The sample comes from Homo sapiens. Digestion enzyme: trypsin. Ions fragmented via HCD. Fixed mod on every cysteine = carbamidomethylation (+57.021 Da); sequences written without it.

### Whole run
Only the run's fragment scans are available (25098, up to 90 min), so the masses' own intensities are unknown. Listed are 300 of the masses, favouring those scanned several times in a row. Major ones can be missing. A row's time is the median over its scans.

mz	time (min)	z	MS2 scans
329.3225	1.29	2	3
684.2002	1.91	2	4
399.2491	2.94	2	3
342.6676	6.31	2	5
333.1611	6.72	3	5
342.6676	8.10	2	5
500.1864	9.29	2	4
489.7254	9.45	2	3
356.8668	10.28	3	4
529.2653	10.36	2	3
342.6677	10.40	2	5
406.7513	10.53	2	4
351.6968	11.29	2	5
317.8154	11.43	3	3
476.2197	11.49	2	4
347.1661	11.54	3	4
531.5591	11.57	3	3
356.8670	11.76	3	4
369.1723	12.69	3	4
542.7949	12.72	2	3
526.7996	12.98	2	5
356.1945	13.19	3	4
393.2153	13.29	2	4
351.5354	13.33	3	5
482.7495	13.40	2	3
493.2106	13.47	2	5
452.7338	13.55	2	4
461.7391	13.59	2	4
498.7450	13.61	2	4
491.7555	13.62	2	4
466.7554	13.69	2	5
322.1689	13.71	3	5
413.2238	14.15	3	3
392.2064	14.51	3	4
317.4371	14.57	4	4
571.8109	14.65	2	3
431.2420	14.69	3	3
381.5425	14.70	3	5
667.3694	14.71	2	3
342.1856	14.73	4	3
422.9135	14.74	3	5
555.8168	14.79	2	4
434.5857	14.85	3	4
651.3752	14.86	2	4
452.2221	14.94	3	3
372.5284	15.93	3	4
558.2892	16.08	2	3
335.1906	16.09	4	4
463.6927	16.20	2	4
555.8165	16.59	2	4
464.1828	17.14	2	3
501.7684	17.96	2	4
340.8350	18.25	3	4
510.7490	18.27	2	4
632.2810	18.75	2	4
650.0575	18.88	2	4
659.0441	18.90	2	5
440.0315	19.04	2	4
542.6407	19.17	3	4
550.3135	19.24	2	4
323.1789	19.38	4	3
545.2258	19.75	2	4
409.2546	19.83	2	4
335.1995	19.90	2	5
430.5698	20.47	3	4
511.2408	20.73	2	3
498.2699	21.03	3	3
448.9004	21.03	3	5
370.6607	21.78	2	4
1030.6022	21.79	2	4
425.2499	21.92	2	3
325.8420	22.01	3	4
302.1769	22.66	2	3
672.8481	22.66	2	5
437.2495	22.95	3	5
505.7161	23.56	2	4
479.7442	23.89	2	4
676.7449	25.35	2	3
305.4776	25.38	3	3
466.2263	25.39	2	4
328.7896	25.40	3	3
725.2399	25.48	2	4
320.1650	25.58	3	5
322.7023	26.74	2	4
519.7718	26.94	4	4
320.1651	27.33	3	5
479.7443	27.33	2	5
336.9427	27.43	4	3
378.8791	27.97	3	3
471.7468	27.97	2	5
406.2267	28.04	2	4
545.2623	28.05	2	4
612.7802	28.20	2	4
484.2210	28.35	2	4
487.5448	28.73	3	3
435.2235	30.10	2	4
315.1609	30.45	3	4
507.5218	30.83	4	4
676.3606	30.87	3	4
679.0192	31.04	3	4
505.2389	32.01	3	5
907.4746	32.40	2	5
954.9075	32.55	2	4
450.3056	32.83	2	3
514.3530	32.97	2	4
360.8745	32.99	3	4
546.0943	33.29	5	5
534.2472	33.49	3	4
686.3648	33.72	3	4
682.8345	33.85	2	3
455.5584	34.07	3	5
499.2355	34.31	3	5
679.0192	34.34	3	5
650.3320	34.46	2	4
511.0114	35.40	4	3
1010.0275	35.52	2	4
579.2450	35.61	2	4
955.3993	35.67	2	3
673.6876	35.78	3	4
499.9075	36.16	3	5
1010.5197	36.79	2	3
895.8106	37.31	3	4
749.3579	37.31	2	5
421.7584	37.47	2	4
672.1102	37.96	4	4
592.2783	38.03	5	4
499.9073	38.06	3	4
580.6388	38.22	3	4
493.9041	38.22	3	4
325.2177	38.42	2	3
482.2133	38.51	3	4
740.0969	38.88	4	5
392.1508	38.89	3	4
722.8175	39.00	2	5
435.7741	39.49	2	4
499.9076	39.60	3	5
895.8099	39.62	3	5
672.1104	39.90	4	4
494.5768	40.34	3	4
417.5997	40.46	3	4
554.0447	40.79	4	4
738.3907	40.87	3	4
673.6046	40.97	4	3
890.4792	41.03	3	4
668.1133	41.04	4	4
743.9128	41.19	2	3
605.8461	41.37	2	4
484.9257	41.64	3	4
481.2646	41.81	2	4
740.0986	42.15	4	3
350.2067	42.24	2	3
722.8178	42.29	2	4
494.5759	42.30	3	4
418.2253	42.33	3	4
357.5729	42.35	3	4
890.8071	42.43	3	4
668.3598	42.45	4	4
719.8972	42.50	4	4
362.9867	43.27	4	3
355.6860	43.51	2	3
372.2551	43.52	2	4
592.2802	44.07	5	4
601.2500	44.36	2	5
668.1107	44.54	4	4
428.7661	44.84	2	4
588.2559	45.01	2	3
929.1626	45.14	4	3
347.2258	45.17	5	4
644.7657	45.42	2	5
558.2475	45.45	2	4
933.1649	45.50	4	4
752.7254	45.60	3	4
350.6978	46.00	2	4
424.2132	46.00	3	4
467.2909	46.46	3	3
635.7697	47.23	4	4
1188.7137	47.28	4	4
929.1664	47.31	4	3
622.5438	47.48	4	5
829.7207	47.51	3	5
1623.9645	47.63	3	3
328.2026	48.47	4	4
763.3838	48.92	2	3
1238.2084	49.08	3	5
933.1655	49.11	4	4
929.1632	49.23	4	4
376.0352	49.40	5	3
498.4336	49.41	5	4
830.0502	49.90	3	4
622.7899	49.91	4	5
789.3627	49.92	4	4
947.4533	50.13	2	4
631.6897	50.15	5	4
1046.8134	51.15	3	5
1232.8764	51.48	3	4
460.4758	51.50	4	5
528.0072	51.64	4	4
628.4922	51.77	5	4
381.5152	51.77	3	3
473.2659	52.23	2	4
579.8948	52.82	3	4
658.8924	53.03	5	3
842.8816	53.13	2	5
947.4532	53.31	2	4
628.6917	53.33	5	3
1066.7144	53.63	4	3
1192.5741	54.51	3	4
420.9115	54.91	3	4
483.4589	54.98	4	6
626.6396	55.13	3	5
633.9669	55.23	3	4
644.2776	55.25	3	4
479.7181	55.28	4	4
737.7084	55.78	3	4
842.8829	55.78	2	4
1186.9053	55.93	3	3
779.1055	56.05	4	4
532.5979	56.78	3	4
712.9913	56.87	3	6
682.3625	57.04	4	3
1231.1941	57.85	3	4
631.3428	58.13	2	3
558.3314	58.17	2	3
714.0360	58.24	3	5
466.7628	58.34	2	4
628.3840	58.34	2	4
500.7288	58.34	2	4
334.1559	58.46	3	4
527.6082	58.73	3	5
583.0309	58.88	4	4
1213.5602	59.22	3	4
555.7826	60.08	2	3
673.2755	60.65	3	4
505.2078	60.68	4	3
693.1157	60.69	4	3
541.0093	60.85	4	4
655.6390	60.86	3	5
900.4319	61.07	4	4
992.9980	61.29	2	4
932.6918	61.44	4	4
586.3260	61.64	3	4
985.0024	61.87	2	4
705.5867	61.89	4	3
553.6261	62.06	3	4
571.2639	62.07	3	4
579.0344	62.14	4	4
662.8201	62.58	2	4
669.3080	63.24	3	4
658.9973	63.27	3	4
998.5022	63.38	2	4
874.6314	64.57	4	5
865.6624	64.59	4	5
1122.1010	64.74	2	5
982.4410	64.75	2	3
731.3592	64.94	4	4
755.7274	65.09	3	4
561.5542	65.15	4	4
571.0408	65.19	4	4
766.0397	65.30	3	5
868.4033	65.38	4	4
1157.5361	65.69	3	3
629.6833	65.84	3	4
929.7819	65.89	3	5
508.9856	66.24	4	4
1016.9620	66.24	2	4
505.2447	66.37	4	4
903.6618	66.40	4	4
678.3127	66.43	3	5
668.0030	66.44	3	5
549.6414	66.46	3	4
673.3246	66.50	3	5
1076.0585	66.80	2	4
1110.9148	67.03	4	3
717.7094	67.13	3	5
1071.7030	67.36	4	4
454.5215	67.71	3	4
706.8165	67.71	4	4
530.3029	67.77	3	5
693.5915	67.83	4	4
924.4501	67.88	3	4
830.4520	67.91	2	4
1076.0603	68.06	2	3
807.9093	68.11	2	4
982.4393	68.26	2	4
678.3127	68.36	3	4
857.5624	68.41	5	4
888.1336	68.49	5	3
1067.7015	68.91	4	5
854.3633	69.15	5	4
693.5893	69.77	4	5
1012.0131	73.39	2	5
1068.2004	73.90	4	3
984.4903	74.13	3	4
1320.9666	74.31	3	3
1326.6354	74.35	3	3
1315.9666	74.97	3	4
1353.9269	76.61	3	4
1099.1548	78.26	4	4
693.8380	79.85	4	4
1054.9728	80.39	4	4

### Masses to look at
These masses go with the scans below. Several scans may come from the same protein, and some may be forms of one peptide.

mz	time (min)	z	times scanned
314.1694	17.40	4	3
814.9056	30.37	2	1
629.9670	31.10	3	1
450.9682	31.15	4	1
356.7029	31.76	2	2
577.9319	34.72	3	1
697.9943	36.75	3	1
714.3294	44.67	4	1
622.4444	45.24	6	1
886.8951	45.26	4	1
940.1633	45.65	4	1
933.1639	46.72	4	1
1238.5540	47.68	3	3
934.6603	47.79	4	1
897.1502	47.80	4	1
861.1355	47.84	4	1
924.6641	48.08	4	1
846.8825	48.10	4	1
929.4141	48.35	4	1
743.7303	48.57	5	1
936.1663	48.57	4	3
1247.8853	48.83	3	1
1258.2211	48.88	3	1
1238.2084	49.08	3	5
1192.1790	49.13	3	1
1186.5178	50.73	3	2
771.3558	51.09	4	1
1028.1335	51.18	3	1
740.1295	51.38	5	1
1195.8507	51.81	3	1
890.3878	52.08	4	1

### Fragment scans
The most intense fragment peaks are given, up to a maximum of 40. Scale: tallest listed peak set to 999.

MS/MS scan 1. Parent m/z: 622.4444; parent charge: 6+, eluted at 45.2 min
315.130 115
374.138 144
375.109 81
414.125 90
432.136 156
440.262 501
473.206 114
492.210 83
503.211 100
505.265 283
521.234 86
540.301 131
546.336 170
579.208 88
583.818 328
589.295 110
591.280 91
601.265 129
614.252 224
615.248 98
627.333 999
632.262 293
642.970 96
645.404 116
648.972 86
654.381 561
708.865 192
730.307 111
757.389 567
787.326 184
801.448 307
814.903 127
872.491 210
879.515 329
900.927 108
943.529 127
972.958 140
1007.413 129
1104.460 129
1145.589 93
Fragment matches: y5 (546.336) | y6 +V (645.404) | y8 +PH (879.515) | y8^2 (440.262) | y10^2 +AE (540.301) | y11^2 +S (583.818) | y12^2 +S (627.333) | y13^2 +Y (708.865) | y14^2 +P (757.389) | y14^3 (505.265) | y15^2 +D (814.903) | y17^2 +GD (900.927) | y19^2 +GS (972.958) | y19^3 (648.972) | b7 (632.262) | b11 (1104.460) | b7-H2O (614.252) | int QEG (315.130) | int PM[Oxidation]E (374.138) | int PM[Oxidation]EV (473.206) | int PM[Oxidation]EVQ (601.265) | int PM[Oxidation]EVQE (730.307)
Candidate: QGSGSSQPM[Oxidation]EVQEGYGFGSGDDPYSSAEPHVSGVKR
Confidence in the match: 0.90

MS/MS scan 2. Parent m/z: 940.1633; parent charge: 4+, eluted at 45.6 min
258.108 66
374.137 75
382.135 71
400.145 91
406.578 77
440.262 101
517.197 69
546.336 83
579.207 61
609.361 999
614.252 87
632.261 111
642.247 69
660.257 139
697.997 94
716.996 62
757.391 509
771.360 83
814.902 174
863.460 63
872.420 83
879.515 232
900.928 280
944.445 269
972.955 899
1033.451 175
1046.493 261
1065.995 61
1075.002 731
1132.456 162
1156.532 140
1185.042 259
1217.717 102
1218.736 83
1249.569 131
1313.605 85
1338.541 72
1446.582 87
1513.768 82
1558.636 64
Fragment matches: y5 (546.336) | y8 +PHV (879.515) | y8^2 (440.262) | y14 (1513.768) | y14^2 (757.391) | y15^2 +D (814.902) | y16^2 +D (872.420) | y17^2 +G (900.928) | y18^2 +S (944.445) | y19^2 +G (972.955) | y20^2 +F (1046.493) | y20^3 (697.997) | y21^2 +G (1075.002) | y21^3 (716.996) | y22^2 +Y (1156.532) | y22^3 (771.360) | y23^2 +G (1185.042) | y24^2 +E (1249.569) | y25^2 +Q (1313.605) | b7 (660.257) | b11 (1132.456) | b14 +QEG (1446.582) | y21-H2O^2 (1065.995) | b5-NH3 (400.145) | b7-H2O (642.247) | a7 (632.261) | int QE (258.108) | int PM[Oxidation]E (374.137)
Candidate: QGSGSS[Formyl]QPM[Oxidation]EVQEGYGFGSGDDPYSSAEPHVSGVKR
Confidence in the match: 0.15
Competing matches: [Formyl]-QGSGSSQPM[Oxidation]EVQEGYGFGSGDDPYSSAEPHVSGVKR, 0.15
Positional isomers that this scan does not fully resolve.

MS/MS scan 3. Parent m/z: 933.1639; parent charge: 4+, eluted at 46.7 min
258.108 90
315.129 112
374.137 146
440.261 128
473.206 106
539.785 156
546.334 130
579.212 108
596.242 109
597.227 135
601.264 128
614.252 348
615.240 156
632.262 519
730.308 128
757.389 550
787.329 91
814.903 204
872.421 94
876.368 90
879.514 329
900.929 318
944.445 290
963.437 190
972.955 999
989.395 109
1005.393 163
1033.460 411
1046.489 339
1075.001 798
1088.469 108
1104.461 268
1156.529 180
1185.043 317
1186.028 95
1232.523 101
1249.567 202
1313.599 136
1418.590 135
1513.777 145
Same neutral mass as scan 1, in a different charge state. The peaks in common include that scan's b11, y5, y8, y8^2, y14^2, y15^2, y17^2 and y19^2.
Fragment matches: y5 (546.334) | y8 +PHV (879.514) | y8^2 (440.261) | y14 (1513.777) | y14^2 (757.389) | y15^2 +D (814.903) | y16^2 +D (872.421) | y17^2 +G (900.929) | y18^2 +S (944.445) | y19^2 +G (972.955) | y20^2 +F (1046.489) | y21^2 +G (1075.001) | y22^2 +Y (1156.529) | y23^2 +G (1185.043) | y24^2 +E (1249.567) | y25^2 +Q (1313.599) | y29^3 (1033.460) | b7 (632.262) | b10 +PM[Oxidation]E (1005.393) | b11 +V (1104.461) | b12 +Q (1232.523) | b14 +EG (1418.590) | b7-H2O (614.252) | b7-NH3 (615.240) | int QE (258.108) | int QEG (315.129) | int PM[Oxidation]E (374.137) | int PM[Oxidation]EV (473.206) | int PM[Oxidation]EVQ (601.264) | int PM[Oxidation]EVQE (730.308)
Candidate: QGSGSSQPM[Oxidation]EVQEGYGFGSGDDPYSSAEPHVSGVKR
Confidence in the match: 0.90

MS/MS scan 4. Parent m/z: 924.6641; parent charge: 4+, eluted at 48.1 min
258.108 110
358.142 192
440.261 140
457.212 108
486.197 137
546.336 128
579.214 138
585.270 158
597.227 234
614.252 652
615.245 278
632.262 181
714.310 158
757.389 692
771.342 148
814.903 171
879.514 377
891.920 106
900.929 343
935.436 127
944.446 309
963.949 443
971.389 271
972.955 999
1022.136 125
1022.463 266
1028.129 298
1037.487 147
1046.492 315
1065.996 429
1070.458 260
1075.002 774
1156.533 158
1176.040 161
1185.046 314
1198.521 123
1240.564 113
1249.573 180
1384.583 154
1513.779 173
Fragment matches: y5 (546.336) | y8 +PHV (879.514) | y8^2 (440.261) | y14 (1513.779) | y14^2 (757.389) | y15^2 +D (814.903) | y17^2 +GD (900.929) | y18^2 +S (944.446) | y19^2 +G (972.955) | y20^2 +F (1046.492) | y21^2 +G (1075.002) | y22^2 +Y (1156.533) | y23^2 +G (1185.046) | y24^2 +E[Dehydrated] (1240.564) | y29^3 (1022.136) | b7 (632.262) | b14 (1384.583) | y17-H2O^2 (891.920) | y18-H2O^2 (935.436) | y19-H2O^2 (963.949) | y20-H2O^2 (1037.487) | y21-H2O^2 (1065.996) | y23-H2O^2 (1176.040) | b6-H2O (486.197) | b7-H2O (614.252) | b7-NH3 (615.245) | b10-H2O (971.389) | b11-H2O (1070.458) | b12-H2O (1198.521) | int PME (358.142) | int PMEV (457.212) | int PMEVQ (585.270) | y29^3 13C (1022.463)
Candidate: QGSGSSQPMEVQE[Dehydrated]GYGFGSGDDPYSSAEPHVSGVKR
Confidence in the match: 0.20
Competing matches: QGSGSSQPME[Dehydrated]VQEGYGFGSGDDPYSSAEPHVSGVKR, 0.05
Positional isomers that this scan does not fully resolve.

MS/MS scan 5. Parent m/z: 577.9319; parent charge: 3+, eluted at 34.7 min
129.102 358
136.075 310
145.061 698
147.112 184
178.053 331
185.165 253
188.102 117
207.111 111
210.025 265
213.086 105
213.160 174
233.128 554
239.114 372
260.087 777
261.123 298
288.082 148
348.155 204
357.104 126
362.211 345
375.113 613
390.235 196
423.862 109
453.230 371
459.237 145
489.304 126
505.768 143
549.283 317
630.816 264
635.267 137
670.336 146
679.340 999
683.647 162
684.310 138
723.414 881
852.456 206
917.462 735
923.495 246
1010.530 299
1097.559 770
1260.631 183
Fragment matches: y1 +K (147.112) | y4 +SGV (390.235) | y5 +V (489.304) | y7 +PH (723.414) | y7^2 (362.211) | y8 +E (852.456) | y9 +A (923.495) | y10 +S (1010.530) | y10^2 (505.768) | y11 +S (1097.559) | y11^2 (549.283) | y12 +Y (1260.631) | y12^2 (630.816) | y13^2 +P (679.340) | b2 +SG (145.061) | b3 +D (260.087) | b4 +D (375.113) | y1-H2O (129.102) | y13-H2O^2 (670.336) | b4-H2O (357.104) | int DP (213.086) | int PY-CO (233.128) | int PY (261.123) | int GDD (288.082) | int PYS (348.155) | int PYSSAE (635.267) | Imm-Y (136.075)
Candidate: SGDDPYSSAEPHVSGVK
Confidence in the match: 0.99

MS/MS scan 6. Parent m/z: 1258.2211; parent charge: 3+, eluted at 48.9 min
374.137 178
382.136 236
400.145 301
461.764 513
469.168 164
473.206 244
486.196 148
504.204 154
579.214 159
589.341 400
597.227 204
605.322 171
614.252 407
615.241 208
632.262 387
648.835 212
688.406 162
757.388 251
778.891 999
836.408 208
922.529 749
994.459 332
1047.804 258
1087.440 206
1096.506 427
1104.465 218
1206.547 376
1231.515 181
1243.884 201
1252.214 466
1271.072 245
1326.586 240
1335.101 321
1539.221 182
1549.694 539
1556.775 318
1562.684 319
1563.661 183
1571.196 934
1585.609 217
Fragment matches: no assignments
Candidate: no confident match

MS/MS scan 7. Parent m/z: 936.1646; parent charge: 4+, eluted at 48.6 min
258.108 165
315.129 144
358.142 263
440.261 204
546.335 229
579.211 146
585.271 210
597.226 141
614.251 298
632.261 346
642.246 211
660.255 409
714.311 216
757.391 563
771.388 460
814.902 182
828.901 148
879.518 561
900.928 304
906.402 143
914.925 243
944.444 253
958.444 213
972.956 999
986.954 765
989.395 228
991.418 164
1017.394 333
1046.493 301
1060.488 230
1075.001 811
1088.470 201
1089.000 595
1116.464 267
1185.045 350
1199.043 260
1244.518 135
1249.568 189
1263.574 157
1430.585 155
Fragment matches: y5 (546.335) | y8 +PHV (879.518) | y8^2 (440.261) | y14^2 (757.391) | y15^2 +D (814.902) | y17^2 +GD (900.928) | y18^2 +S (944.444) | y19^2 +G (972.956) | y20^2 +F (1046.493) | y21^2 +G (1075.001) | y23^2 +GY (1185.045) | y24^2 +E (1249.568) | b7 (660.255) | b10 +PME (1017.394) | b11 +V (1116.464) | b12 +Q (1244.518) | b14 +EG (1430.585) | b7-H2O (642.246) | a7 (632.261) | a10 (989.395) | a11 (1088.470) | int QE (258.108) | int QEG (315.129) | int PME (358.142) | int PMEVQ (585.271) | int PMEVQE (714.311)
Candidate: [Formyl]-QGSGSSQPMEVQEGYGFGSGDDPYSSAEPHVSGVKR
Confidence in the match: 0.20
Competing matches: QGS[Formyl]GSSQPMEVQEGYGFGSGDDPYSSAEPHVSGVKR, 0.05
Positional isomers that this scan does not fully resolve.

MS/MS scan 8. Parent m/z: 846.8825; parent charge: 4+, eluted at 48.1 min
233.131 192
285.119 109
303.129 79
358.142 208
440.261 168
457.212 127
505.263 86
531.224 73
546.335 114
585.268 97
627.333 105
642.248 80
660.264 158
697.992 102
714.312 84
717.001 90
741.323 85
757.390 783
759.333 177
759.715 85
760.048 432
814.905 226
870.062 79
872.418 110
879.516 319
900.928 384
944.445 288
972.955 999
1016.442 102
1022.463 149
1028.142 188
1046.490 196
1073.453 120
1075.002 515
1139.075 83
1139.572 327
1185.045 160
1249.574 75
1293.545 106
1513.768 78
Relative to scan 1, this peptide measures about 345.12 Da lighter. Shared peaks include scan 1's y8, y8^2, y12^2, y14^2, y14^3, y15^2, y17^2 and y19^2. Shifted by that mass: that scan's b11 to 759.333 (b7 here).
Fragment matches: y5 (546.335) | y8 +PHV (879.516) | y8^2 (440.261) | y12^2 (627.333) | y14 +PY (1513.768) | y14^2 (757.390) | y14^3 (505.263) | y15^2 +D (814.905) | y16^2 +D (872.418) | y17^2 +G (900.928) | y18^2 +S (944.445) | y19^2 +G (972.955) | y20^2 +F (1046.490) | y20^3 (697.992) | y21^2 +G (1075.002) | y21^3 (717.001) | y23^2 +GY (1185.045) | y24^2 +E (1249.574) | y29^3 (1028.142) | b3 +SSQ (303.129) | b5 +PM (531.224) | b6 +E (660.264) | b7 +V (759.333) | b9 +QE (1016.442) | b10 +G (1073.453) | b12 +YG (1293.545) | b3-H2O (285.119) | b6-H2O (642.248) | b7-H2O (741.323) | int PME (358.142) | int PMEV (457.212) | int PMEVQ (585.268) | int PMEVQE (714.312)
Candidate: SSQPMEVQEGYGFGSGDDPYSSAEPHVSGVKR
Confidence in the match: 0.99

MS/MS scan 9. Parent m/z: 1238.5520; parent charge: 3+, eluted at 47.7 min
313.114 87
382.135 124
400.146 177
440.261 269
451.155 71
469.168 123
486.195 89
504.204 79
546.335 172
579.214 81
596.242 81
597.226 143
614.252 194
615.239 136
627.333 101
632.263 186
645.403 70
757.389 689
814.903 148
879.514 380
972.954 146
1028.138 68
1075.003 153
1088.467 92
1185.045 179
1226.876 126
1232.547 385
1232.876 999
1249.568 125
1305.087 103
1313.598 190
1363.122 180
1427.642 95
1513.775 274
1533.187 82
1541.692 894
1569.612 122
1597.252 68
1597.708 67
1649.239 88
Compared with scan 1, the neutral mass is about 15.99 Da lighter. The peaks in common include that scan's y5, y6, y8, y8^2, y12^2, y14^2, y15^2 and y19^2. Moved by the same mass: that scan's b11 to 1088.467.
Fragment matches: y5 (546.335) | y6 +V (645.403) | y8 +PH (879.514) | y8^2 (440.261) | y12^2 (627.333) | y14 +PY (1513.775) | y14^2 (757.389) | y15^2 +D (814.903) | y19^2 (972.954) | y21^2 +GF (1075.003) | y23^2 +GY (1185.045) | y24^2 +E (1249.568) | y25^2 +Q (1313.598) | y26^2 +V (1363.122) | y27^2 +E (1427.642) | y29^2 +PM (1541.692) | y31^2 +SQ (1649.239) | b6 (504.204) | b7 +Q (632.263) | b11 (1088.467) | y25-NH3^2 (1305.087) | y29-NH3^2 (1533.187) | b4-NH3 (313.114) | b5-NH3 (400.146) | b6-H2O (486.195) | b7-H2O (614.252) | b7-NH3 (615.239) | p-H2O^3 (1232.547) | p-NH3^3 (1232.876)
Candidate: QGSGSSQPMEVQEGYGFGSGDDPYSSAEPHVSGVKR
Confidence in the match: 0.90

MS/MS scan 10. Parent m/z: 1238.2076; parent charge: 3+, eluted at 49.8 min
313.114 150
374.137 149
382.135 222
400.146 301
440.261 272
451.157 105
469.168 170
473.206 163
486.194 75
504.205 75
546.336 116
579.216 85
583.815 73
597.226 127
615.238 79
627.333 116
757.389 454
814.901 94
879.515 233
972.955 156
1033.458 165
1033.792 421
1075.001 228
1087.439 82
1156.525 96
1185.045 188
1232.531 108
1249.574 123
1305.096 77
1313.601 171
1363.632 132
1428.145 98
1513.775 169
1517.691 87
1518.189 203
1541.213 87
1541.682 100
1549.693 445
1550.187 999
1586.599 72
Relative to scan 1, the neutral mass is about 17.02 Da lighter. Recurring here: scan 1's y5, y8, y8^2, y11^2, y12^2, y14^2, y15^2 and y19^2. Moved by the same mass: scan 1's b7 to 615.238, b11 to 1087.439.
Fragment matches: y5 (546.336) | y8 +PHV (879.515) | y8^2 (440.261) | y11^2 +SAE (583.815) | y12^2 +S (627.333) | y14 +PY (1513.775) | y14^2 (757.389) | y15^2 +D (814.901) | y19^2 (972.955) | y21^2 +GF (1075.001) | y22^2 +Y (1156.525) | y23^2 +G (1185.045) | y24^2 +E (1249.574) | y25^2 +Q (1313.601) | y29^2 (1549.693) | b4 (313.114) | b5 +S (400.146) | b7 +SQ (615.238) | b11 (1087.439) | y29-CH4SO^2 (1517.691) | b5-H2O (382.135) | b6-H2O (469.168) | b7-H2O (597.226) | p-NH3^3 (1232.531) | int PM[Oxidation]E (374.137) | int PM[Oxidation]EV (473.206) | y29-CH4SO^2 13C (1518.189) | y29^2 13C (1550.187)
Candidate: [Gln->pyro-Glu]-QGSGSSQPM[Oxidation]EVQEGYGFGSGDDPYSSAEPHVSGVKR
Confidence in the match: 0.90

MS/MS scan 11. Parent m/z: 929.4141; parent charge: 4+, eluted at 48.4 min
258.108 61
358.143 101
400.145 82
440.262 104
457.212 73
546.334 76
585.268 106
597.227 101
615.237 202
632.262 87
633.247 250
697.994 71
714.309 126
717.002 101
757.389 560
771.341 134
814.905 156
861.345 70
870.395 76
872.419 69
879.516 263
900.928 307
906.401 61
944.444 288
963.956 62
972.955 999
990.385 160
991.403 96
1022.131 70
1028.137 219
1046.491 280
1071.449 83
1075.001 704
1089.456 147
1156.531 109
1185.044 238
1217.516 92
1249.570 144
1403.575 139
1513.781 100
Compared with scan 9, the neutral mass is about 0.99 Da heavier. The peaks in common include that scan's y8^2, y14, y14^2, y15^2, y19^2, y21^2, y23^2 and y24^2. Shifted by that mass: that scan's b7 to 633.247, b11 to 1089.456.
Fragment matches: y5 (546.334) | y8 +PHV (879.516) | y8^2 (440.262) | y14 (1513.781) | y14^2 (757.389) | y15^2 +D (814.905) | y16^2 +D (872.419) | y17^2 +G (900.928) | y18^2 +S (944.444) | y19^2 +G (972.955) | y20^2 +F (1046.491) | y20^3 (697.994) | y21^2 +G (1075.001) | y21^3 (717.002) | y22^2 +Y (1156.531) | y23^2 +G (1185.044) | y24^2 +E (1249.570) | y29^3 (1028.137) | b7 (633.247) | b9 +PM (861.345) | b10 +E (990.385) | b11 +V (1089.456) | b12 +Q (1217.516) | b14 +EG (1403.575) | y19-H2O^2 (963.956) | b5-H2O (400.145) | b7-H2O (615.237) | b11-H2O (1071.449) | int QE (258.108) | int PME (358.143) | int PMEV (457.212) | int PMEVQ (585.268) | int PMEVQE (714.309)
Candidate: Q[Deamidated]GSGSSQPMEVQEGYGFGSGDDPYSSAEPHVSGVKR
Confidence in the match: 0.75
Competing matches: QGSGSSQ[Deamidated]PMEVQEGYGFGSGDDPYSSAEPHVSGVKR, 0.10
Positional isomers that this scan does not fully resolve.

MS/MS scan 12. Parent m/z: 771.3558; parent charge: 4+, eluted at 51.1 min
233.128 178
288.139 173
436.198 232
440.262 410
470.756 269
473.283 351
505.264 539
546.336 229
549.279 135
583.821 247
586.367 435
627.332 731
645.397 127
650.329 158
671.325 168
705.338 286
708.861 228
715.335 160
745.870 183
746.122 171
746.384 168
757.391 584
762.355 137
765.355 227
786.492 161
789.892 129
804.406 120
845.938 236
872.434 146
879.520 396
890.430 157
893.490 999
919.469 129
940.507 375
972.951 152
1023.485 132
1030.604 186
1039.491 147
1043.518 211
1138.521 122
Relative to scan 8, this peptide measures about 302.11 Da lighter. Shared peaks include scan 8's y5, y8, y8^2, y12^2, y14^2, y14^3, y16^2 and y19^2.
Fragment matches: y5 (546.336) | y6 +V (645.397) | y8 +PH (879.520) | y8^2 (440.262) | y11^2 +SAE (583.821) | y12^2 +S (627.332) | y13^2 +Y (708.861) | y14^2 +P (757.391) | y14^3 (505.264) | y16^2 +DD (872.434) | y19^2 +GSG (972.951)
Candidate: PMEVQEGYGFGSGDDPYSSAEPHVSGVKR
Confidence in the match: 0.90

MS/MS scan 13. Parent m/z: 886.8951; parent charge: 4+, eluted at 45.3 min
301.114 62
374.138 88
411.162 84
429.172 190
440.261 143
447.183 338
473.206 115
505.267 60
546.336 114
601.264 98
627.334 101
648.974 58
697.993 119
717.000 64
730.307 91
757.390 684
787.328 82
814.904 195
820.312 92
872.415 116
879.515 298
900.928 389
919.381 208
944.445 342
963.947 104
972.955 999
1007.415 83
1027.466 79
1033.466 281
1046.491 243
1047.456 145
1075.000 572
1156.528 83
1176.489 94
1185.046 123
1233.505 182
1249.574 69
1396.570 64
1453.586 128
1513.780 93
Against scan 1, this peptide measures about 185.07 Da lighter. The peaks in common include that scan's y8^2, y12^2, y14^2, y14^3, y15^2, y17^2, y19^2 and y19^3. Shifted by that mass: scan 1's b7 to 447.183 (b5 here), b11 to 919.381 (b9 here).
Fragment matches: y5 (546.336) | y8 +PHV (879.515) | y8^2 (440.261) | y12^2 (627.334) | y14 +PY (1513.780) | y14^2 (757.390) | y14^3 (505.267) | y15^2 +D (814.904) | y16^2 +D (872.415) | y17^2 +G (900.928) | y18^2 +S (944.445) | y19^2 +G (972.955) | y19^3 (648.974) | y20^2 +F (1046.491) | y20^3 (697.993) | y21^2 +G (1075.000) | y21^3 (717.000) | y22^2 +Y (1156.528) | y23^2 +G (1185.046) | y24^2 +E (1249.574) | y29^3 (1033.466) | b5 (447.183) | b8 +PM[Oxidation]E (820.312) | b9 +V (919.381) | b11 +QE (1176.489) | b12 +G (1233.505) | b13 +Y (1396.570) | b14 +G (1453.586) | y19-H2O^2 (963.947) | b4-H2O (301.114) | b5-H2O (429.172) | int PM[Oxidation]E (374.138) | int PM[Oxidation]EV (473.206) | int PM[Oxidation]EVQ (601.264) | int PM[Oxidation]EVQE (730.307)
Candidate: SGSSQPM[Oxidation]EVQEGYGFGSGDDPYSSAEPHVSGVKR
Confidence in the match: 0.90
Competing matches: SGSSQP[Oxidation]MEVQEGYGFGSGDDPYSSAEPHVSGVKR, 0.10
Positional isomers that this scan does not fully resolve.

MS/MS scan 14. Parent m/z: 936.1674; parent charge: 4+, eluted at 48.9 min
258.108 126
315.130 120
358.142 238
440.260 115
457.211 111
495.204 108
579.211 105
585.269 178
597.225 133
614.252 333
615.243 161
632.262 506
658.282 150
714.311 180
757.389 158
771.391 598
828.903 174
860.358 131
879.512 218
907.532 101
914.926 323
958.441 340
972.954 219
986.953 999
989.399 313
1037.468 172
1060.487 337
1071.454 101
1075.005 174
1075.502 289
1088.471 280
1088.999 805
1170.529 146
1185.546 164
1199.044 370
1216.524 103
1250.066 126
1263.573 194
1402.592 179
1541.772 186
Fragment matches: y8 (879.512) | y8^2 (440.260) | y14 (1541.772) | y14^2 (771.391) | y15^2 +D (828.903) | y17^2 +GD (914.926) | y18^2 +S (958.441) | y19^2 +G (986.953) | y20^2 +F (1060.487) | y21^2 +G (1088.999) | y22^2 +Y (1170.529) | y23^2 +G (1199.044) | y24^2 +E (1263.573) | y29^3 (1037.468) | b7 (632.262) | b9 +PM (860.358) | b10 +E (989.399) | b11 +V (1088.471) | b12 +Q (1216.524) | b14 +EG (1402.592) | b7-H2O (614.252) | b7-NH3 (615.243) | int QE (258.108) | int QEG (315.130) | int PME (358.142) | int PMEV (457.211) | int PMEVQ (585.269) | int PMEVQE (714.311)
Candidate: QGSGSSQPMEVQEGYGFGSGDDPYSS[Formyl]AEPHVSGVKR
Confidence in the match: 0.20
Competing matches: QGSGSSQPMEVQEGYGFGSGDDPYS[Formyl]SAEPHVSGVKR, 0.20
Positional isomers that this scan does not fully resolve.

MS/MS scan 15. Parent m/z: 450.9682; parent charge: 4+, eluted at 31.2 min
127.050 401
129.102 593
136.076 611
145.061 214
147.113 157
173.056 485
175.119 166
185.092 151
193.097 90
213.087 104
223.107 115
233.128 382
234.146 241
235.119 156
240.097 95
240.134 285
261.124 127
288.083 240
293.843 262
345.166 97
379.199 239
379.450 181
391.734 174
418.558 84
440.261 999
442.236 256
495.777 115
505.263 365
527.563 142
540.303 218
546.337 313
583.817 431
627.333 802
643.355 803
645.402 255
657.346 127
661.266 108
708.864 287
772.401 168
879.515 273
Relative to scan 12, the neutral mass is about 1281.55 Da lighter. Shared peaks include that scan's y5, y6, y8, y8^2, y11^2, y12^2, y13^2 and y14^3.
Fragment matches: y1 +R (175.119) | y5 (546.337) | y6 +V (645.402) | y7^2 +H (391.734) | y8 +P (879.515) | y8^2 (440.261) | y8^3 (293.843) | y10^2 +AE (540.303) | y11^2 +S (583.817) | y12^2 +S (627.333) | y12^3 (418.558) | y13^2 +Y (708.864) | y14^3 +P (505.263) | y14^4 (379.199) | b2 +GD (173.056) | b3 +D (288.083) | y9-H2O^2 (495.777) | a2 (145.061) | int DP-CO (185.092) | int DP (213.087) | int PY-CO (233.128) | int PH (235.119) | int PY (261.124) | Imm-Y (136.076) | y14^4 13C (379.450)
Candidate: GDDPYSSAEPHVSGVKR
Confidence in the match: 0.99

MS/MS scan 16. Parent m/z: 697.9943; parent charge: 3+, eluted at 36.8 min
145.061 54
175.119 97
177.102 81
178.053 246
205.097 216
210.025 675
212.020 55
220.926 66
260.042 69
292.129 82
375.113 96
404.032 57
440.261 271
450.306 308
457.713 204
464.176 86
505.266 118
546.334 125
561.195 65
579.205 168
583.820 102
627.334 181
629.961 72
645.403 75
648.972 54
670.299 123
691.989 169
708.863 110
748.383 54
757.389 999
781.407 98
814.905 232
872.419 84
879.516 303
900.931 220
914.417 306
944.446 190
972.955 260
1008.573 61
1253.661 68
Compared with scan 15, this peptide measures about 291.12 Da heavier. Recurring here: scan 15's y1, y5, y6, y8, y8^2, y11^2, y12^2 and y13^2. Shifted by that mass: that scan's b2 to 464.176 (b5 here), b3 to 579.205 (b6 here).
Fragment matches: y1 +R (175.119) | y5 (546.334) | y6 +V (645.403) | y8 +PH (879.516) | y8^2 (440.261) | y11^2 +SAE (583.820) | y12 +S (1253.661) | y12^2 (627.334) | y13^2 +Y (708.863) | y14^2 +P (757.389) | y15^2 +D (814.905) | y16^2 +D (872.419) | y17^2 +G (900.931) | y18^2 +S (944.446) | y18^3 (629.961) | y19^2 +G (972.955) | y19^3 (648.972) | b2 +FG (205.097) | b3 +S (292.129) | b5 +GD (464.176) | b6 +D (579.205) | y14-H2O^2 (748.383) | b6-H2O (561.195) | a2 (177.102) | p-H2O^3 (691.989) | int GS (145.061) | int SGDD (375.113)
Candidate: FGSGDDPYSSAEPHVSGVKR
Confidence in the match: 0.99

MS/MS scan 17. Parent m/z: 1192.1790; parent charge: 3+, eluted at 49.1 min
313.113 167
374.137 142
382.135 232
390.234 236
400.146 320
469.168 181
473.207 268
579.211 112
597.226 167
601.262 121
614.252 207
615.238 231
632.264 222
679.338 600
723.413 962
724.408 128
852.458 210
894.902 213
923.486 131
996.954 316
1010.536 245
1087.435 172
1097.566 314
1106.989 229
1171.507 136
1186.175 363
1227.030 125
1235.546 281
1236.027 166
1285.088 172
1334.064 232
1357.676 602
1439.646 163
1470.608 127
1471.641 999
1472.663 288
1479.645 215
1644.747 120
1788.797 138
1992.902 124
Fragment matches: y4 (390.234) | y7 +PHV (723.413) | y8 +E (852.458) | y9 +A (923.486) | y10 +S (1010.536) | y11 +S (1097.566) | y13 +PY (1357.676) | y13^2 (679.338) | y16 +GDD (1644.747) | y18 +GS (1788.797) | y18^2 (894.902) | y20 +GF (1992.902) | y20^2 (996.954) | y22^2 +GY (1106.989) | y23^2 +E (1171.507) | y24^2 +Q (1235.546) | y25^2 +V (1285.088) | y28^2 +PM[Oxidation]E (1471.641) | b7 (632.264) | y24-NH3^2 (1227.030) | y28-CH4SO^2 (1439.646) | b4-NH3 (313.113) | b5-NH3 (400.146) | b7-H2O (614.252) | b7-NH3 (615.238) | b11-NH3 (1087.435) | p-NH3^3 (1186.175) | int PM[Oxidation]E (374.137) | int PM[Oxidation]EV (473.207) | int PM[Oxidation]EVQ (601.262)
Candidate: QGSGSSQPM[Oxidation]EVQEGYGFGSGDDPYSSAEPHVSGVK at M+1
Confidence in the match: 0.85

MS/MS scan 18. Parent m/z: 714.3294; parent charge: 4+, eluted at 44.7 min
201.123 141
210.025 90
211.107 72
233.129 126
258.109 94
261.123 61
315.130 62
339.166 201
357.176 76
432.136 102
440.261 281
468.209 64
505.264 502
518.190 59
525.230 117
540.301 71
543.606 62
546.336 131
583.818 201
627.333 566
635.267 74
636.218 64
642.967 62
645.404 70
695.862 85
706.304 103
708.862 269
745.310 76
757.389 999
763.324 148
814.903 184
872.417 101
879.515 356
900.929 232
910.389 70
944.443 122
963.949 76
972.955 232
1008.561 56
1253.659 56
Against scan 12, the neutral mass is about 228.11 Da lighter. Recurring here: scan 12's y8^2, y11^2, y12^2, y13^2, y14^2, y14^3, y16^2 and y19^2.
Fragment matches: y5 (546.336) | y6 +V (645.404) | y8 +PH (879.515) | y8^2 (440.261) | y9 +E (1008.561) | y10^2 +A (540.301) | y11^2 +S (583.818) | y12 +S (1253.659) | y12^2 (627.333) | y13^2 +Y (708.862) | y14^2 +P (757.389) | y14^3 (505.264) | y15^2 +D (814.903) | y15^3 (543.606) | y16^2 +D (872.417) | y17^2 +G (900.929) | y18^2 +S (944.443) | y19^2 +G (972.955) | b3 +EVQ (357.176) | b6 +EGY (706.304) | b7 +G (763.324) | b8 +F (910.389) | y19-H2O^2 (963.949) | b2-H2O (211.107) | b3-H2O (339.166) | b4-H2O (468.209) | b5-H2O (525.230) | b7-H2O (745.310) | a2 (201.123) | int PY-CO (233.129) | int QE (258.109) | int PY (261.123) | int QEG (315.130) | int PYSSAE (635.267)
Candidate: EVQEGYGFGSGDDPYSSAEPHVSGVKR
Confidence in the match: 0.99

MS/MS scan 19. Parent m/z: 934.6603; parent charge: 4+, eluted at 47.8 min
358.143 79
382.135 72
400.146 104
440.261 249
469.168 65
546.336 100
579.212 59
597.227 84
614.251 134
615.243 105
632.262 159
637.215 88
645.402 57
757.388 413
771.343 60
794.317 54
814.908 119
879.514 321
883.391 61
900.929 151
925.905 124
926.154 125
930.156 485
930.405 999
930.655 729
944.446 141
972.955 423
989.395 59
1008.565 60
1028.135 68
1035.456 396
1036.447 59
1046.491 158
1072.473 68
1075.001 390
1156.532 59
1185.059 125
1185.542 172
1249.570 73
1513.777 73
Fragment matches: no assignments
Candidate: unidentified

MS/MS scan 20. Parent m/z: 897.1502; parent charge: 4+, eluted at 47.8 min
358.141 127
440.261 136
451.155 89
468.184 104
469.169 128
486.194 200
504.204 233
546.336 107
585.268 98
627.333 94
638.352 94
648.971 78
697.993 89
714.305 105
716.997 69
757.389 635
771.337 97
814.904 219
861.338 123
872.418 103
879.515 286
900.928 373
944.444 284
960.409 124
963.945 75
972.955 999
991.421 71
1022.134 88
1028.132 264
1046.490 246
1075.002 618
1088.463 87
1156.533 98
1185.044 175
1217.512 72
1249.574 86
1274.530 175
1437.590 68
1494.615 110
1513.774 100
Relative to scan 9, the neutral mass is about 128.06 Da lighter. Shared peaks include scan 9's y12^2, y14, y14^2, y15^2, y19^2, y21^2, y23^2 and y24^2. Moved by the same mass: that scan's b7 to 504.204 (b6 here), b11 to 960.409 (b10 here).
Fragment matches: y5 (546.336) | y8 +PHV (879.515) | y8^2 (440.261) | y12^2 (627.333) | y14 +PY (1513.774) | y14^2 (757.389) | y15^2 +D (814.904) | y16^2 +D (872.418) | y17^2 +G (900.928) | y18^2 +S (944.444) | y19^2 +G (972.955) | y19^3 (648.971) | y20^2 +F (1046.490) | y20^3 (697.993) | y21^2 +G (1075.002) | y21^3 (716.997) | y22^2 +Y (1156.533) | y23^2 +G (1185.044) | y24^2 +E (1249.574) | y29^3 (1028.132) | b6 (504.204) | b9 +PME (861.338) | b10 +V (960.409) | b11 +Q (1088.463) | b12 +E (1217.512) | b13 +G (1274.530) | b14 +Y (1437.590) | b15 +G (1494.615) | y19-H2O^2 (963.945) | b6-H2O (486.194) | int PME (358.141) | int PMEVQ (585.268)
Candidate: GSGSSQPMEVQEGYGFGSGDDPYSSAEPHVSGVKR
Confidence in the match: 0.99

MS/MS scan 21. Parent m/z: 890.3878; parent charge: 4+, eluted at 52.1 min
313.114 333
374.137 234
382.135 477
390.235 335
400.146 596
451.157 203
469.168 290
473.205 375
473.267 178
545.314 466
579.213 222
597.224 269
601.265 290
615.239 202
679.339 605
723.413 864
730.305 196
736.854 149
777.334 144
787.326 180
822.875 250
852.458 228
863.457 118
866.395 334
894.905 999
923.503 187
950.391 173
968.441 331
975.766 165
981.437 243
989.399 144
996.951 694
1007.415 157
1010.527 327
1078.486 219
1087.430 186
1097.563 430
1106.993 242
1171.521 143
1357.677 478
Fragment matches: y4 (390.235) | y7 +PHV (723.413) | y8 +E (852.458) | y9 +A (923.503) | y10 +S (1010.527) | y11 +S (1097.563) | y13 +PY (1357.677) | y13^2 (679.339) | y14^2 +D (736.854) | y16^2 +GD (822.875) | y17^2 +S (866.395) | y18^2 +G (894.905) | y19^2 +F (968.441) | y20^2 +G (996.951) | y21^2 +Y (1078.486) | y22^2 +G (1106.993) | y23^2 +E (1171.521) | b10 (989.399) | b4-NH3 (313.114) | b5-NH3 (400.146) | b7-NH3 (615.239)
Candidate: QGSGSSQPMEVQEGYGFGSGDDPYSSAEPHVSGVK at M+1
Confidence in the match: 0.60
Competing matches: QGSGSSQPMEVQ[Deamidated]EGYGFGSGDDPYSSAEPHVSGVK, 0.20
Either deamidation, or the instrument picked a heavier isotope.

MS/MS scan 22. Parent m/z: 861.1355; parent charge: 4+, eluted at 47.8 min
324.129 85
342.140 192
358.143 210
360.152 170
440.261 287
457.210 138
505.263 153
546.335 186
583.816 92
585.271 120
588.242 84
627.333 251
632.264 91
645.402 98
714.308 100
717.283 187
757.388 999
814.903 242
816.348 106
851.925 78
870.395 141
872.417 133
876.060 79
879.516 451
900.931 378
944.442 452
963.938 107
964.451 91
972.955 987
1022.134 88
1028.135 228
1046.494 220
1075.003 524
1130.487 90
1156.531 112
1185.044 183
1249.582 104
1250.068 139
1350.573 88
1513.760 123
Against scan 8, this peptide measures about 57.01 Da heavier. Shared peaks include that scan's y17^2, y18^2, y19^2, y20^2, y21^2, y23^2, y24^2 and y29^3. Shifted by that mass: scan 8's b5 to 588.242 (b6 here), b6 to 717.283 (b7 here), b7 to 816.348 (b8 here), b10 to 1130.487 (b11 here), b12 to 1350.573 (b13 here).
Fragment matches: y5 (546.335) | y6 +V (645.402) | y8 +PH (879.516) | y8^2 (440.261) | y11^2 +SAE (583.816) | y12^2 +S (627.333) | y14 +PY (1513.760) | y14^2 (757.388) | y14^3 (505.263) | y15^2 +D (814.903) | y16^2 +D (872.417) | y17^2 +G (900.931) | y18^2 +S (944.442) | y19^2 +G (972.955) | y20^2 +F (1046.494) | y21^2 +G (1075.003) | y22^2 +Y (1156.531) | y23^2 +G (1185.044) | y24^2 +E (1249.582) | y25^3 +Q (876.060) | y29^3 (1028.135) | b4 (360.152) | b5 +P (457.210) | b6 +M (588.242) | b7 +E (717.283) | b8 +V (816.348) | b11 +QEG (1130.487) | b13 +YG (1350.573) | y19-H2O^2 (963.938) | y19-NH3^2 (964.451) | b4-H2O (342.140) | int PME (358.143) | int PMEVQ (585.271) | int PMEVQE (714.308)
Candidate: GSSQPMEVQEGYGFGSGDDPYSSAEPHVSGVKR
Confidence in the match: 0.99

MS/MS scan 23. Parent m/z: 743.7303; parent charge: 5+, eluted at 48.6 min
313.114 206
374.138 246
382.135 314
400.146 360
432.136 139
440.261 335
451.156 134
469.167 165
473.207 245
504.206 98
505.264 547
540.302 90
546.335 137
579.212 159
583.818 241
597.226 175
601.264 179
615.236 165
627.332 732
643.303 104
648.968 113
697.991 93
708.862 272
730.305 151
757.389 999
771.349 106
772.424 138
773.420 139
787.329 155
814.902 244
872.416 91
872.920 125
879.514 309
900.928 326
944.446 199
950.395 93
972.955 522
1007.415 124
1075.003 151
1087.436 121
Fragment matches: y5 (546.335) | y8 +PHV (879.514) | y8^2 (440.261) | y10^2 +AE (540.302) | y11^2 +S (583.818) | y12^2 +S (627.332) | y13^2 +Y (708.862) | y14^2 +P (757.389) | y14^3 (505.264) | y15^2 +D (814.902) | y16^2 +D (872.416) | y17^2 +G (900.928) | y18^2 +S (944.446) | y19^2 +G (972.955) | y19^3 (648.968) | y20^3 +F (697.991) | y21^2 +G (1075.003) | y22^3 +Y (771.349) | b6 (504.206) | b4-NH3 (313.114) | b5-NH3 (400.146) | b7-NH3 (615.236) | y16^2 13C (872.920)
Candidate: QGSGSSQPMEVQ[Deamidated]EGYGFGSGDDPYSSAEPHVSGVKR
Confidence in the match: 0.30
Competing matches: QGSGSSQ[Deamidated]PMEVQEGYGFGSGDDPYSSAEPHVSGVKR, 0.25; QGSGSSQPMEVQEGYGFGSGDDPYSSAEPHVSGVKR at M+1, 0.25; Q[Deamidated]GSGSSQPMEVQEGYGFGSGDDPYSSAEPHVSGVKR, 0.05

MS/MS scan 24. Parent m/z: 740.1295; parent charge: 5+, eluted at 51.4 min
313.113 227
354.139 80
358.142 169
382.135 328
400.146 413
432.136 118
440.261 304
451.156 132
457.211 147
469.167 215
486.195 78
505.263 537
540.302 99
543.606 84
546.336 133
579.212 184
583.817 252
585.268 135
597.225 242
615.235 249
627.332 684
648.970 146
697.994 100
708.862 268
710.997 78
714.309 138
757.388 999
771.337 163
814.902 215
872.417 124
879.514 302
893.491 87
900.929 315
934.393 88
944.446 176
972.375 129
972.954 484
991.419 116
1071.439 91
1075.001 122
Relative to scan 10, the neutral mass is about 15.99 Da lighter. Shared peaks include that scan's y8, y8^2, y11^2, y12^2, y14^2, y15^2, y19^2 and y21^2. Shifted by that mass: that scan's b11 to 1071.439.
Fragment matches: y5 (546.336) | y8 +PHV (879.514) | y8^2 (440.261) | y10^2 +AE (540.302) | y11^2 +S (583.817) | y12^2 +S (627.332) | y13^2 +Y (708.862) | y14^2 +P (757.388) | y14^3 (505.263) | y15^2 +D (814.902) | y15^3 (543.606) | y16^2 +D (872.417) | y17^2 +G (900.929) | y18^2 +S (944.446) | y19^2 +G (972.954) | y19^3 (648.970) | y20^3 +F (697.994) | y21^2 +G (1075.001) | b4 (313.113) | b5 +S (400.146) | b7 +SQ (615.235) | b10 +PME (972.375) | b11 +V (1071.439) | b5-H2O (382.135) | b6-H2O (469.167) | b7-H2O (597.225) | int PME (358.142) | int PMEV (457.211) | int PMEVQ (585.268) | int PMEVQE (714.309)
Candidate: [Gln->pyro-Glu]-QGSGSSQPMEVQEGYGFGSGDDPYSSAEPHVSGVKR
Confidence in the match: 0.99

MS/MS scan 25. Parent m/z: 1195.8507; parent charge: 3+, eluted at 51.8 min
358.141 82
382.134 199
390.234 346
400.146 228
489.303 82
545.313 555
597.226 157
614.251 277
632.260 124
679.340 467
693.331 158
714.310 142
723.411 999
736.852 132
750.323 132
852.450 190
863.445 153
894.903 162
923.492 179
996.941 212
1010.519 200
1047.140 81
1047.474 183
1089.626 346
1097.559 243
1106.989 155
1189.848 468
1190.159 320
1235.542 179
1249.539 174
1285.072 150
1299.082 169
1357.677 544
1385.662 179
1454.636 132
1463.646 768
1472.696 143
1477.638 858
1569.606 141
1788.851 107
Fragment matches: no assignments
Candidate: unidentified

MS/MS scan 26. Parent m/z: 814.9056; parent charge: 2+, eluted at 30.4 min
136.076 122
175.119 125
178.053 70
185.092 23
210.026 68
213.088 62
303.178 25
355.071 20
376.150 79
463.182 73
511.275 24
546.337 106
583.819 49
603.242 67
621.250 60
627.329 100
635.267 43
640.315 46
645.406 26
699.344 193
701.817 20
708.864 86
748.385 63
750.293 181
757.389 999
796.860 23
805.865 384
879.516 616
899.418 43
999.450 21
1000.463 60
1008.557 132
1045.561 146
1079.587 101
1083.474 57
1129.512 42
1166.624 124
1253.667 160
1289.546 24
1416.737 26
Compared with scan 15, the neutral mass is about 172.05 Da lighter. Shared peaks include that scan's y1, y5, y6, y8, y11^2, y12^2 and y13^2.
Fragment matches: y1 +R (175.119) | y5 (546.337) | y6 +V (645.406) | y8 +PH (879.516) | y9 +E (1008.557) | y10 +A (1079.587) | y11 +S (1166.624) | y11^2 (583.819) | y12 +S (1253.667) | y12^2 (627.329) | y13 +Y (1416.737) | y13^2 (708.864) | y14^2 +P (757.389) | b2 +DP (213.088) | b3 +Y (376.150) | b4 +S (463.182) | b6 +SA (621.250) | b7 +E (750.293) | b10 +PHV (1083.474) | y14-H2O^2 (748.385) | b6-H2O (603.242) | a2 (185.092) | int PYSSAE (635.267) | Imm-Y (136.076)
Candidate: DPYSSAEPHVSGVKR
Confidence in the match: 0.99

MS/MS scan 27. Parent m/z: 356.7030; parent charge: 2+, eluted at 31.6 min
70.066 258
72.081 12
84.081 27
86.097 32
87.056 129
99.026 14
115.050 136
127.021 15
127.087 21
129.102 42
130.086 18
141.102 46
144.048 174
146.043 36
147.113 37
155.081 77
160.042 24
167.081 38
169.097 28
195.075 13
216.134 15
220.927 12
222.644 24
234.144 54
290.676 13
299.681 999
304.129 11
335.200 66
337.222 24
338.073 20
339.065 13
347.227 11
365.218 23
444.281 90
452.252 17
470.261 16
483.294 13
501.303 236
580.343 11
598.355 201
Fragment matches: y1 +K (147.113) | y2 +S (234.144) | y3 +L (347.227) | y4 +P (444.281) | y4^2 (222.644) | y5 +G (501.303) | y6 +P (598.355) | y6^2 (299.681) | b1 +[Carbamyl]-A (115.050) | y1-H2O (129.102) | y1-NH3 (130.086) | y2-H2O (216.134) | y5-H2O (483.294) | y6-H2O (580.343) | y6-H2O^2 (290.676) | a1 (87.056) | int PG-CO (127.087) | int PG (155.081) | int PGPL (365.218) | int PGPLS (452.252) | Imm-P (70.066) | Imm-K-NH3 (84.081) | Imm-L/I (86.097)
Candidate: [Carbamyl]-APGPLSK
Confidence in the match: 0.85

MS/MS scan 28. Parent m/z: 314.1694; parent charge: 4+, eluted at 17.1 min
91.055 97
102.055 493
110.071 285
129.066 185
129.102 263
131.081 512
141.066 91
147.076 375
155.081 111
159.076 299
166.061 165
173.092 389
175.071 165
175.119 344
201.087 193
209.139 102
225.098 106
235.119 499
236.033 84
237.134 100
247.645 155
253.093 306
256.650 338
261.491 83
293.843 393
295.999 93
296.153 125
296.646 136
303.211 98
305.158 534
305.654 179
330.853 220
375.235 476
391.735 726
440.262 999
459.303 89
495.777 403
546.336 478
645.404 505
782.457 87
Relative to scan 26, this peptide measures about 375.15 Da lighter. Shared peaks include scan 26's y1, y5 and y6.
Fragment matches: y1 +R (175.119) | y2 +K (303.211) | y4 +GV (459.303) | y5 +S (546.336) | y6 +V (645.404) | y7 +H (782.457) | y7^2 (391.735) | y7^3 (261.491) | y8^2 +P (440.262) | y8^3 (293.843) | b2 +SS (175.071) | y9-H2O^2 (495.777) | a2 (147.076) | int SA-CO (131.081) | int SA-H2O (141.066) | int SA (159.076) | int AE-CO (173.092) | int AE (201.087) | int HV-CO (209.139) | int PH (235.119) | int HV (237.134) | Imm-E (102.055) | Imm-H (110.071)
Candidate: SSAEPHVSGVKR
Confidence in the match: 0.99

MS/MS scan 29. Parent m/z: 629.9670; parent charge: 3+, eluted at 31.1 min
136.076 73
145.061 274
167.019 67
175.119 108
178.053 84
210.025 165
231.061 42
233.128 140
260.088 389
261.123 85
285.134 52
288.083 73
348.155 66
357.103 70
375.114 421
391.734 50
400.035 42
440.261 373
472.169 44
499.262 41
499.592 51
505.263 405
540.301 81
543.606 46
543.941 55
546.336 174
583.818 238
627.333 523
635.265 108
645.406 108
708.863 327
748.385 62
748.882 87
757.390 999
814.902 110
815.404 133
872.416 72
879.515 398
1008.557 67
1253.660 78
Compared with scan 15, this peptide measures about 87.04 Da heavier. Shared peaks include scan 15's y6, y7^2, y8, y8^2, y10^2, y11^2, y12^2 and y13^2. Moved by the same mass: scan 15's b2 to 260.088 (b3 here), b3 to 375.114 (b4 here).
Fragment matches: y1 +R (175.119) | y5 (546.336) | y6 +V (645.406) | y7^2 +H (391.734) | y8 +P (879.515) | y8^2 (440.261) | y9 +E (1008.557) | y10^2 +A (540.301) | y11^2 +S (583.818) | y12 +S (1253.660) | y12^2 (627.333) | y13^2 +Y (708.863) | y14^2 +P (757.390) | y15^2 +D (814.902) | y15^3 (543.606) | y16^2 +D (872.416) | b2 +SG (145.061) | b3 +D (260.088) | b4 +D (375.114) | b5 +P (472.169) | y14-H2O^2 (748.385) | y14-NH3^2 (748.882) | b4-H2O (357.103) | int DD (231.061) | int PY-CO (233.128) | int PY (261.123) | int GDD (288.083) | int PYS (348.155) | int PYSSAE (635.265) | Imm-Y (136.076) | y15^3 13C (543.941) | y15^2 13C (815.404)
Candidate: SGDDPYSSAEPHVSGVKR
Confidence in the match: 0.99

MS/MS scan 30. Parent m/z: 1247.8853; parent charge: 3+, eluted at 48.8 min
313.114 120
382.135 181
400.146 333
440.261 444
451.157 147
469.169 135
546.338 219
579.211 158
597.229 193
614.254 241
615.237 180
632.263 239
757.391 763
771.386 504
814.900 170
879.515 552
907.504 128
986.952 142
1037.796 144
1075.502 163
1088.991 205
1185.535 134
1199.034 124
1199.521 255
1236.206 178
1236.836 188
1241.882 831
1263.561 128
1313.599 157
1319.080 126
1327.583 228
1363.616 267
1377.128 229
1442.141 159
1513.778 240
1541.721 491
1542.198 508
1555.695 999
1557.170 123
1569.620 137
Fragment matches: y5 (546.338) | y8 +PHV (879.515) | y8^2 (440.261) | y14 (1513.778) | y14^2 (757.391) | y15^2 +D (814.900) | y19^2 (986.952) | y21^2 +GF (1088.991) | y23^2 +GY (1199.034) | y24^2 +E (1263.561) | y25^2 +Q (1327.583) | y26^2 +V (1377.128) | y29^2 +PME (1555.695) | b7 (632.263) | y25-NH3^2 (1319.080) | b4-NH3 (313.114) | b5-NH3 (400.146) | b7-H2O (614.254) | b7-NH3 (615.237) | p-H2O^3 (1241.882)
Candidate: QGSGSSQPMEVQEGYGFGS[Formyl]GDDPYSSAEPHVSGVKR
Confidence in the match: 0.35

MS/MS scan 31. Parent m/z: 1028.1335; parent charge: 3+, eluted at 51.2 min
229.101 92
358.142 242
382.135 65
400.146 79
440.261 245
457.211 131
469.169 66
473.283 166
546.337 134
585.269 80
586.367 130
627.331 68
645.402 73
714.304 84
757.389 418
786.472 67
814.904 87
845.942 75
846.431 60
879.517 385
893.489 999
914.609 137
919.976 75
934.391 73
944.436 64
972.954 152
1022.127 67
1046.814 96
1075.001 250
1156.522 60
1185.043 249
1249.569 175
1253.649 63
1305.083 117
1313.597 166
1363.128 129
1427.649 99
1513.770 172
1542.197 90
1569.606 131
Same neutral mass as scan 12, in a different charge state and at about the same time. Recurring here: that scan's y5, y6, y8, y8^2, y12^2, y14^2 and y19^2.
Fragment matches: y5 (546.337) | y6 +V (645.402) | y8 +PH (879.517) | y8^2 (440.261) | y12 (1253.649) | y12^2 (627.331) | y14 +PY (1513.770) | y14^2 (757.389) | y15^2 +D (814.904) | y18^2 +SGD (944.436) | y19^2 +G (972.954) | y21^2 +GF (1075.001) | y22^2 +Y (1156.522) | y23^2 +G (1185.043) | y24^2 +E (1249.569) | y25^2 +Q (1313.597) | y26^2 +V (1363.128) | y27^2 +E (1427.649) | b2 +PM (229.101) | b3 +E (358.142) | b4 +V (457.211) | b5 +Q (585.269) | b6 +E (714.304) | b8 +GY (934.391) | b15 (1569.606) | y25-NH3^2 (1305.083) | p-H2O^3 (1022.127)
Candidate: PMEVQEGYGFGSGDDPYSSAEPHVSGVKR
Confidence in the match: 0.99

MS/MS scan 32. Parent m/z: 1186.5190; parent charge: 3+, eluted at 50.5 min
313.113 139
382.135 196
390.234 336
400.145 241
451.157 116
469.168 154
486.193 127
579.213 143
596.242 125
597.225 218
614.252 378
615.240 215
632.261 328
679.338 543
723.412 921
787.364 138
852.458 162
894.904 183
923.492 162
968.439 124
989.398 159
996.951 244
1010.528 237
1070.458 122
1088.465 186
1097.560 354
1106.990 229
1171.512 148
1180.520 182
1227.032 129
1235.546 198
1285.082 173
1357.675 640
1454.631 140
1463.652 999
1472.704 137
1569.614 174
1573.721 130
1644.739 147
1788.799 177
Against scan 9, this peptide measures about 156.10 Da lighter. Shared peaks include that scan's b7 and b11. Shifted by that mass, divided by the ion's charge: scan 9's y5 to 390.234 (y4 here), y8 to 723.412 (y7 here), y14 to 1357.675 (y13 here), y14^2 to 679.338 (y13^2 here), y19^2 to 894.904 (y18^2 here).
Fragment matches: y4 (390.234) | y7 +PHV (723.412) | y8 +E (852.458) | y9 +A (923.492) | y10 +S (1010.528) | y11 +S (1097.560) | y13 +PY (1357.675) | y13^2 (679.338) | y14 +D (1472.704) | y16 +GD (1644.739) | y18 +GS (1788.799) | y18^2 (894.904) | y19^2 +F (968.439) | y20^2 +G (996.951) | y22^2 +GY (1106.990) | y23^2 +E (1171.512) | y24^2 +Q (1235.546) | y25^2 +V (1285.082) | y28^2 +PME (1463.652) | b7 (632.261) | b10 +PME (989.398) | b11 +V (1088.465) | y24-NH3^2 (1227.032) | y28-H2O^2 (1454.631) | b4-NH3 (313.113) | b5-NH3 (400.145) | b6-H2O (486.193) | b7-H2O (614.252) | b7-NH3 (615.240) | b11-H2O (1070.458) | p-H2O^3 (1180.520)
Candidate: QGSGSSQPMEVQEGYGFGSGDDPYSSAEPHVSGVK
Confidence in the match: 0.99

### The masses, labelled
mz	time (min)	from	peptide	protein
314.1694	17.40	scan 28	SSAEPHVSGVKR	TRIM28
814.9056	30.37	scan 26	DPYSSAEPHVSGVKR	TRIM28
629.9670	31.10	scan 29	SGDDPYSSAEPHVSGVKR	TRIM28
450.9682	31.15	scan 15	GDDPYSSAEPHVSGVKR	TRIM28
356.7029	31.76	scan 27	[Carbamyl]-APGPLSK	TRIM28
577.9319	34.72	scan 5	SGDDPYSSAEPHVSGVK	TRIM28
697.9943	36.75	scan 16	FGSGDDPYSSAEPHVSGVKR	TRIM28
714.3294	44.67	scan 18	EVQEGYGFGSGDDPYSSAEPHVSGVKR	TRIM28
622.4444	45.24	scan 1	QGSGSSQPM[Oxidation]EVQEGYGFGSGDDPYSSAEPHVSGVKR	TRIM28
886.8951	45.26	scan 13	SGSSQPM[Oxidation]EVQEGYGFGSGDDPYSSAEPHVSGVKR (site uncertain)	TRIM28
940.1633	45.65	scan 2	QGSGSS[Formyl]QPM[Oxidation]EVQEGYGFGSGDDPYSSAEPHVSGVKR (only a guess)	TRIM28, if the peptide is right
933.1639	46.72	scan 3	QGSGSSQPM[Oxidation]EVQEGYGFGSGDDPYSSAEPHVSGVKR	TRIM28
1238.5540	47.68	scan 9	QGSGSSQPMEVQEGYGFGSGDDPYSSAEPHVSGVKR	TRIM28
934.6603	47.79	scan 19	unassigned	-
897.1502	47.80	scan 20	GSGSSQPMEVQEGYGFGSGDDPYSSAEPHVSGVKR	TRIM28
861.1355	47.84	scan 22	GSSQPMEVQEGYGFGSGDDPYSSAEPHVSGVKR	TRIM28
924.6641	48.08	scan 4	QGSGSSQPMEVQE[Dehydrated]GYGFGSGDDPYSSAEPHVSGVKR (only a guess)	TRIM28, if the peptide is right
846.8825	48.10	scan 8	SSQPMEVQEGYGFGSGDDPYSSAEPHVSGVKR	TRIM28
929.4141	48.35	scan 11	Q[Deamidated]GSGSSQPMEVQEGYGFGSGDDPYSSAEPHVSGVKR (site uncertain)	TRIM28
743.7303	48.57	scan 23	QGSGSSQPMEVQ[Deamidated]EGYGFGSGDDPYSSAEPHVSGVKR (modification uncertain)	TRIM28
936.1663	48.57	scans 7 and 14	[Formyl]-QGSGSSQPMEVQEGYGFGSGDDPYSSAEPHVSGVKR (only a guess)	TRIM28, if the peptide is right
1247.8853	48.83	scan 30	QGSGSSQPMEVQEGYGFGS[Formyl]GDDPYSSAEPHVSGVKR (only a guess)	TRIM28, if the peptide is right
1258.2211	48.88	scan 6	unassigned	-
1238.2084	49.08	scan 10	[Gln->pyro-Glu]-QGSGSSQPM[Oxidation]EVQEGYGFGSGDDPYSSAEPHVSGVKR	TRIM28
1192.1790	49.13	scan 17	QGSGSSQPM[Oxidation]EVQEGYGFGSGDDPYSSAEPHVSGVK at M+1	TRIM28
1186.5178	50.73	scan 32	QGSGSSQPMEVQEGYGFGSGDDPYSSAEPHVSGVK	TRIM28
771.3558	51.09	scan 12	PMEVQEGYGFGSGDDPYSSAEPHVSGVKR	TRIM28
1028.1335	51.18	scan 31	PMEVQEGYGFGSGDDPYSSAEPHVSGVKR	TRIM28
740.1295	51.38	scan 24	[Gln->pyro-Glu]-QGSGSSQPMEVQEGYGFGSGDDPYSSAEPHVSGVKR	TRIM28
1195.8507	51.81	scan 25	unassigned	-
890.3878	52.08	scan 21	QGSGSSQPMEVQEGYGFGSGDDPYSSAEPHVSGVK at M+1 (uncertain)	TRIM28, if the peptide is right

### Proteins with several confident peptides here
- Scans 1, 3, 5, 8, 9, 10, 11, 12, 13, 15, 16, 17, 18, 20, 22, 23, 24, 26, 27, 28, 29, 31 and 32: 15 peptides of Transcription intermediary factor 1-beta (TRIM28, Q13263). These scans cover residues 428-470 of its 835 residues. Scans 2, 4, 7, 14, 21 and 30 may belong here too.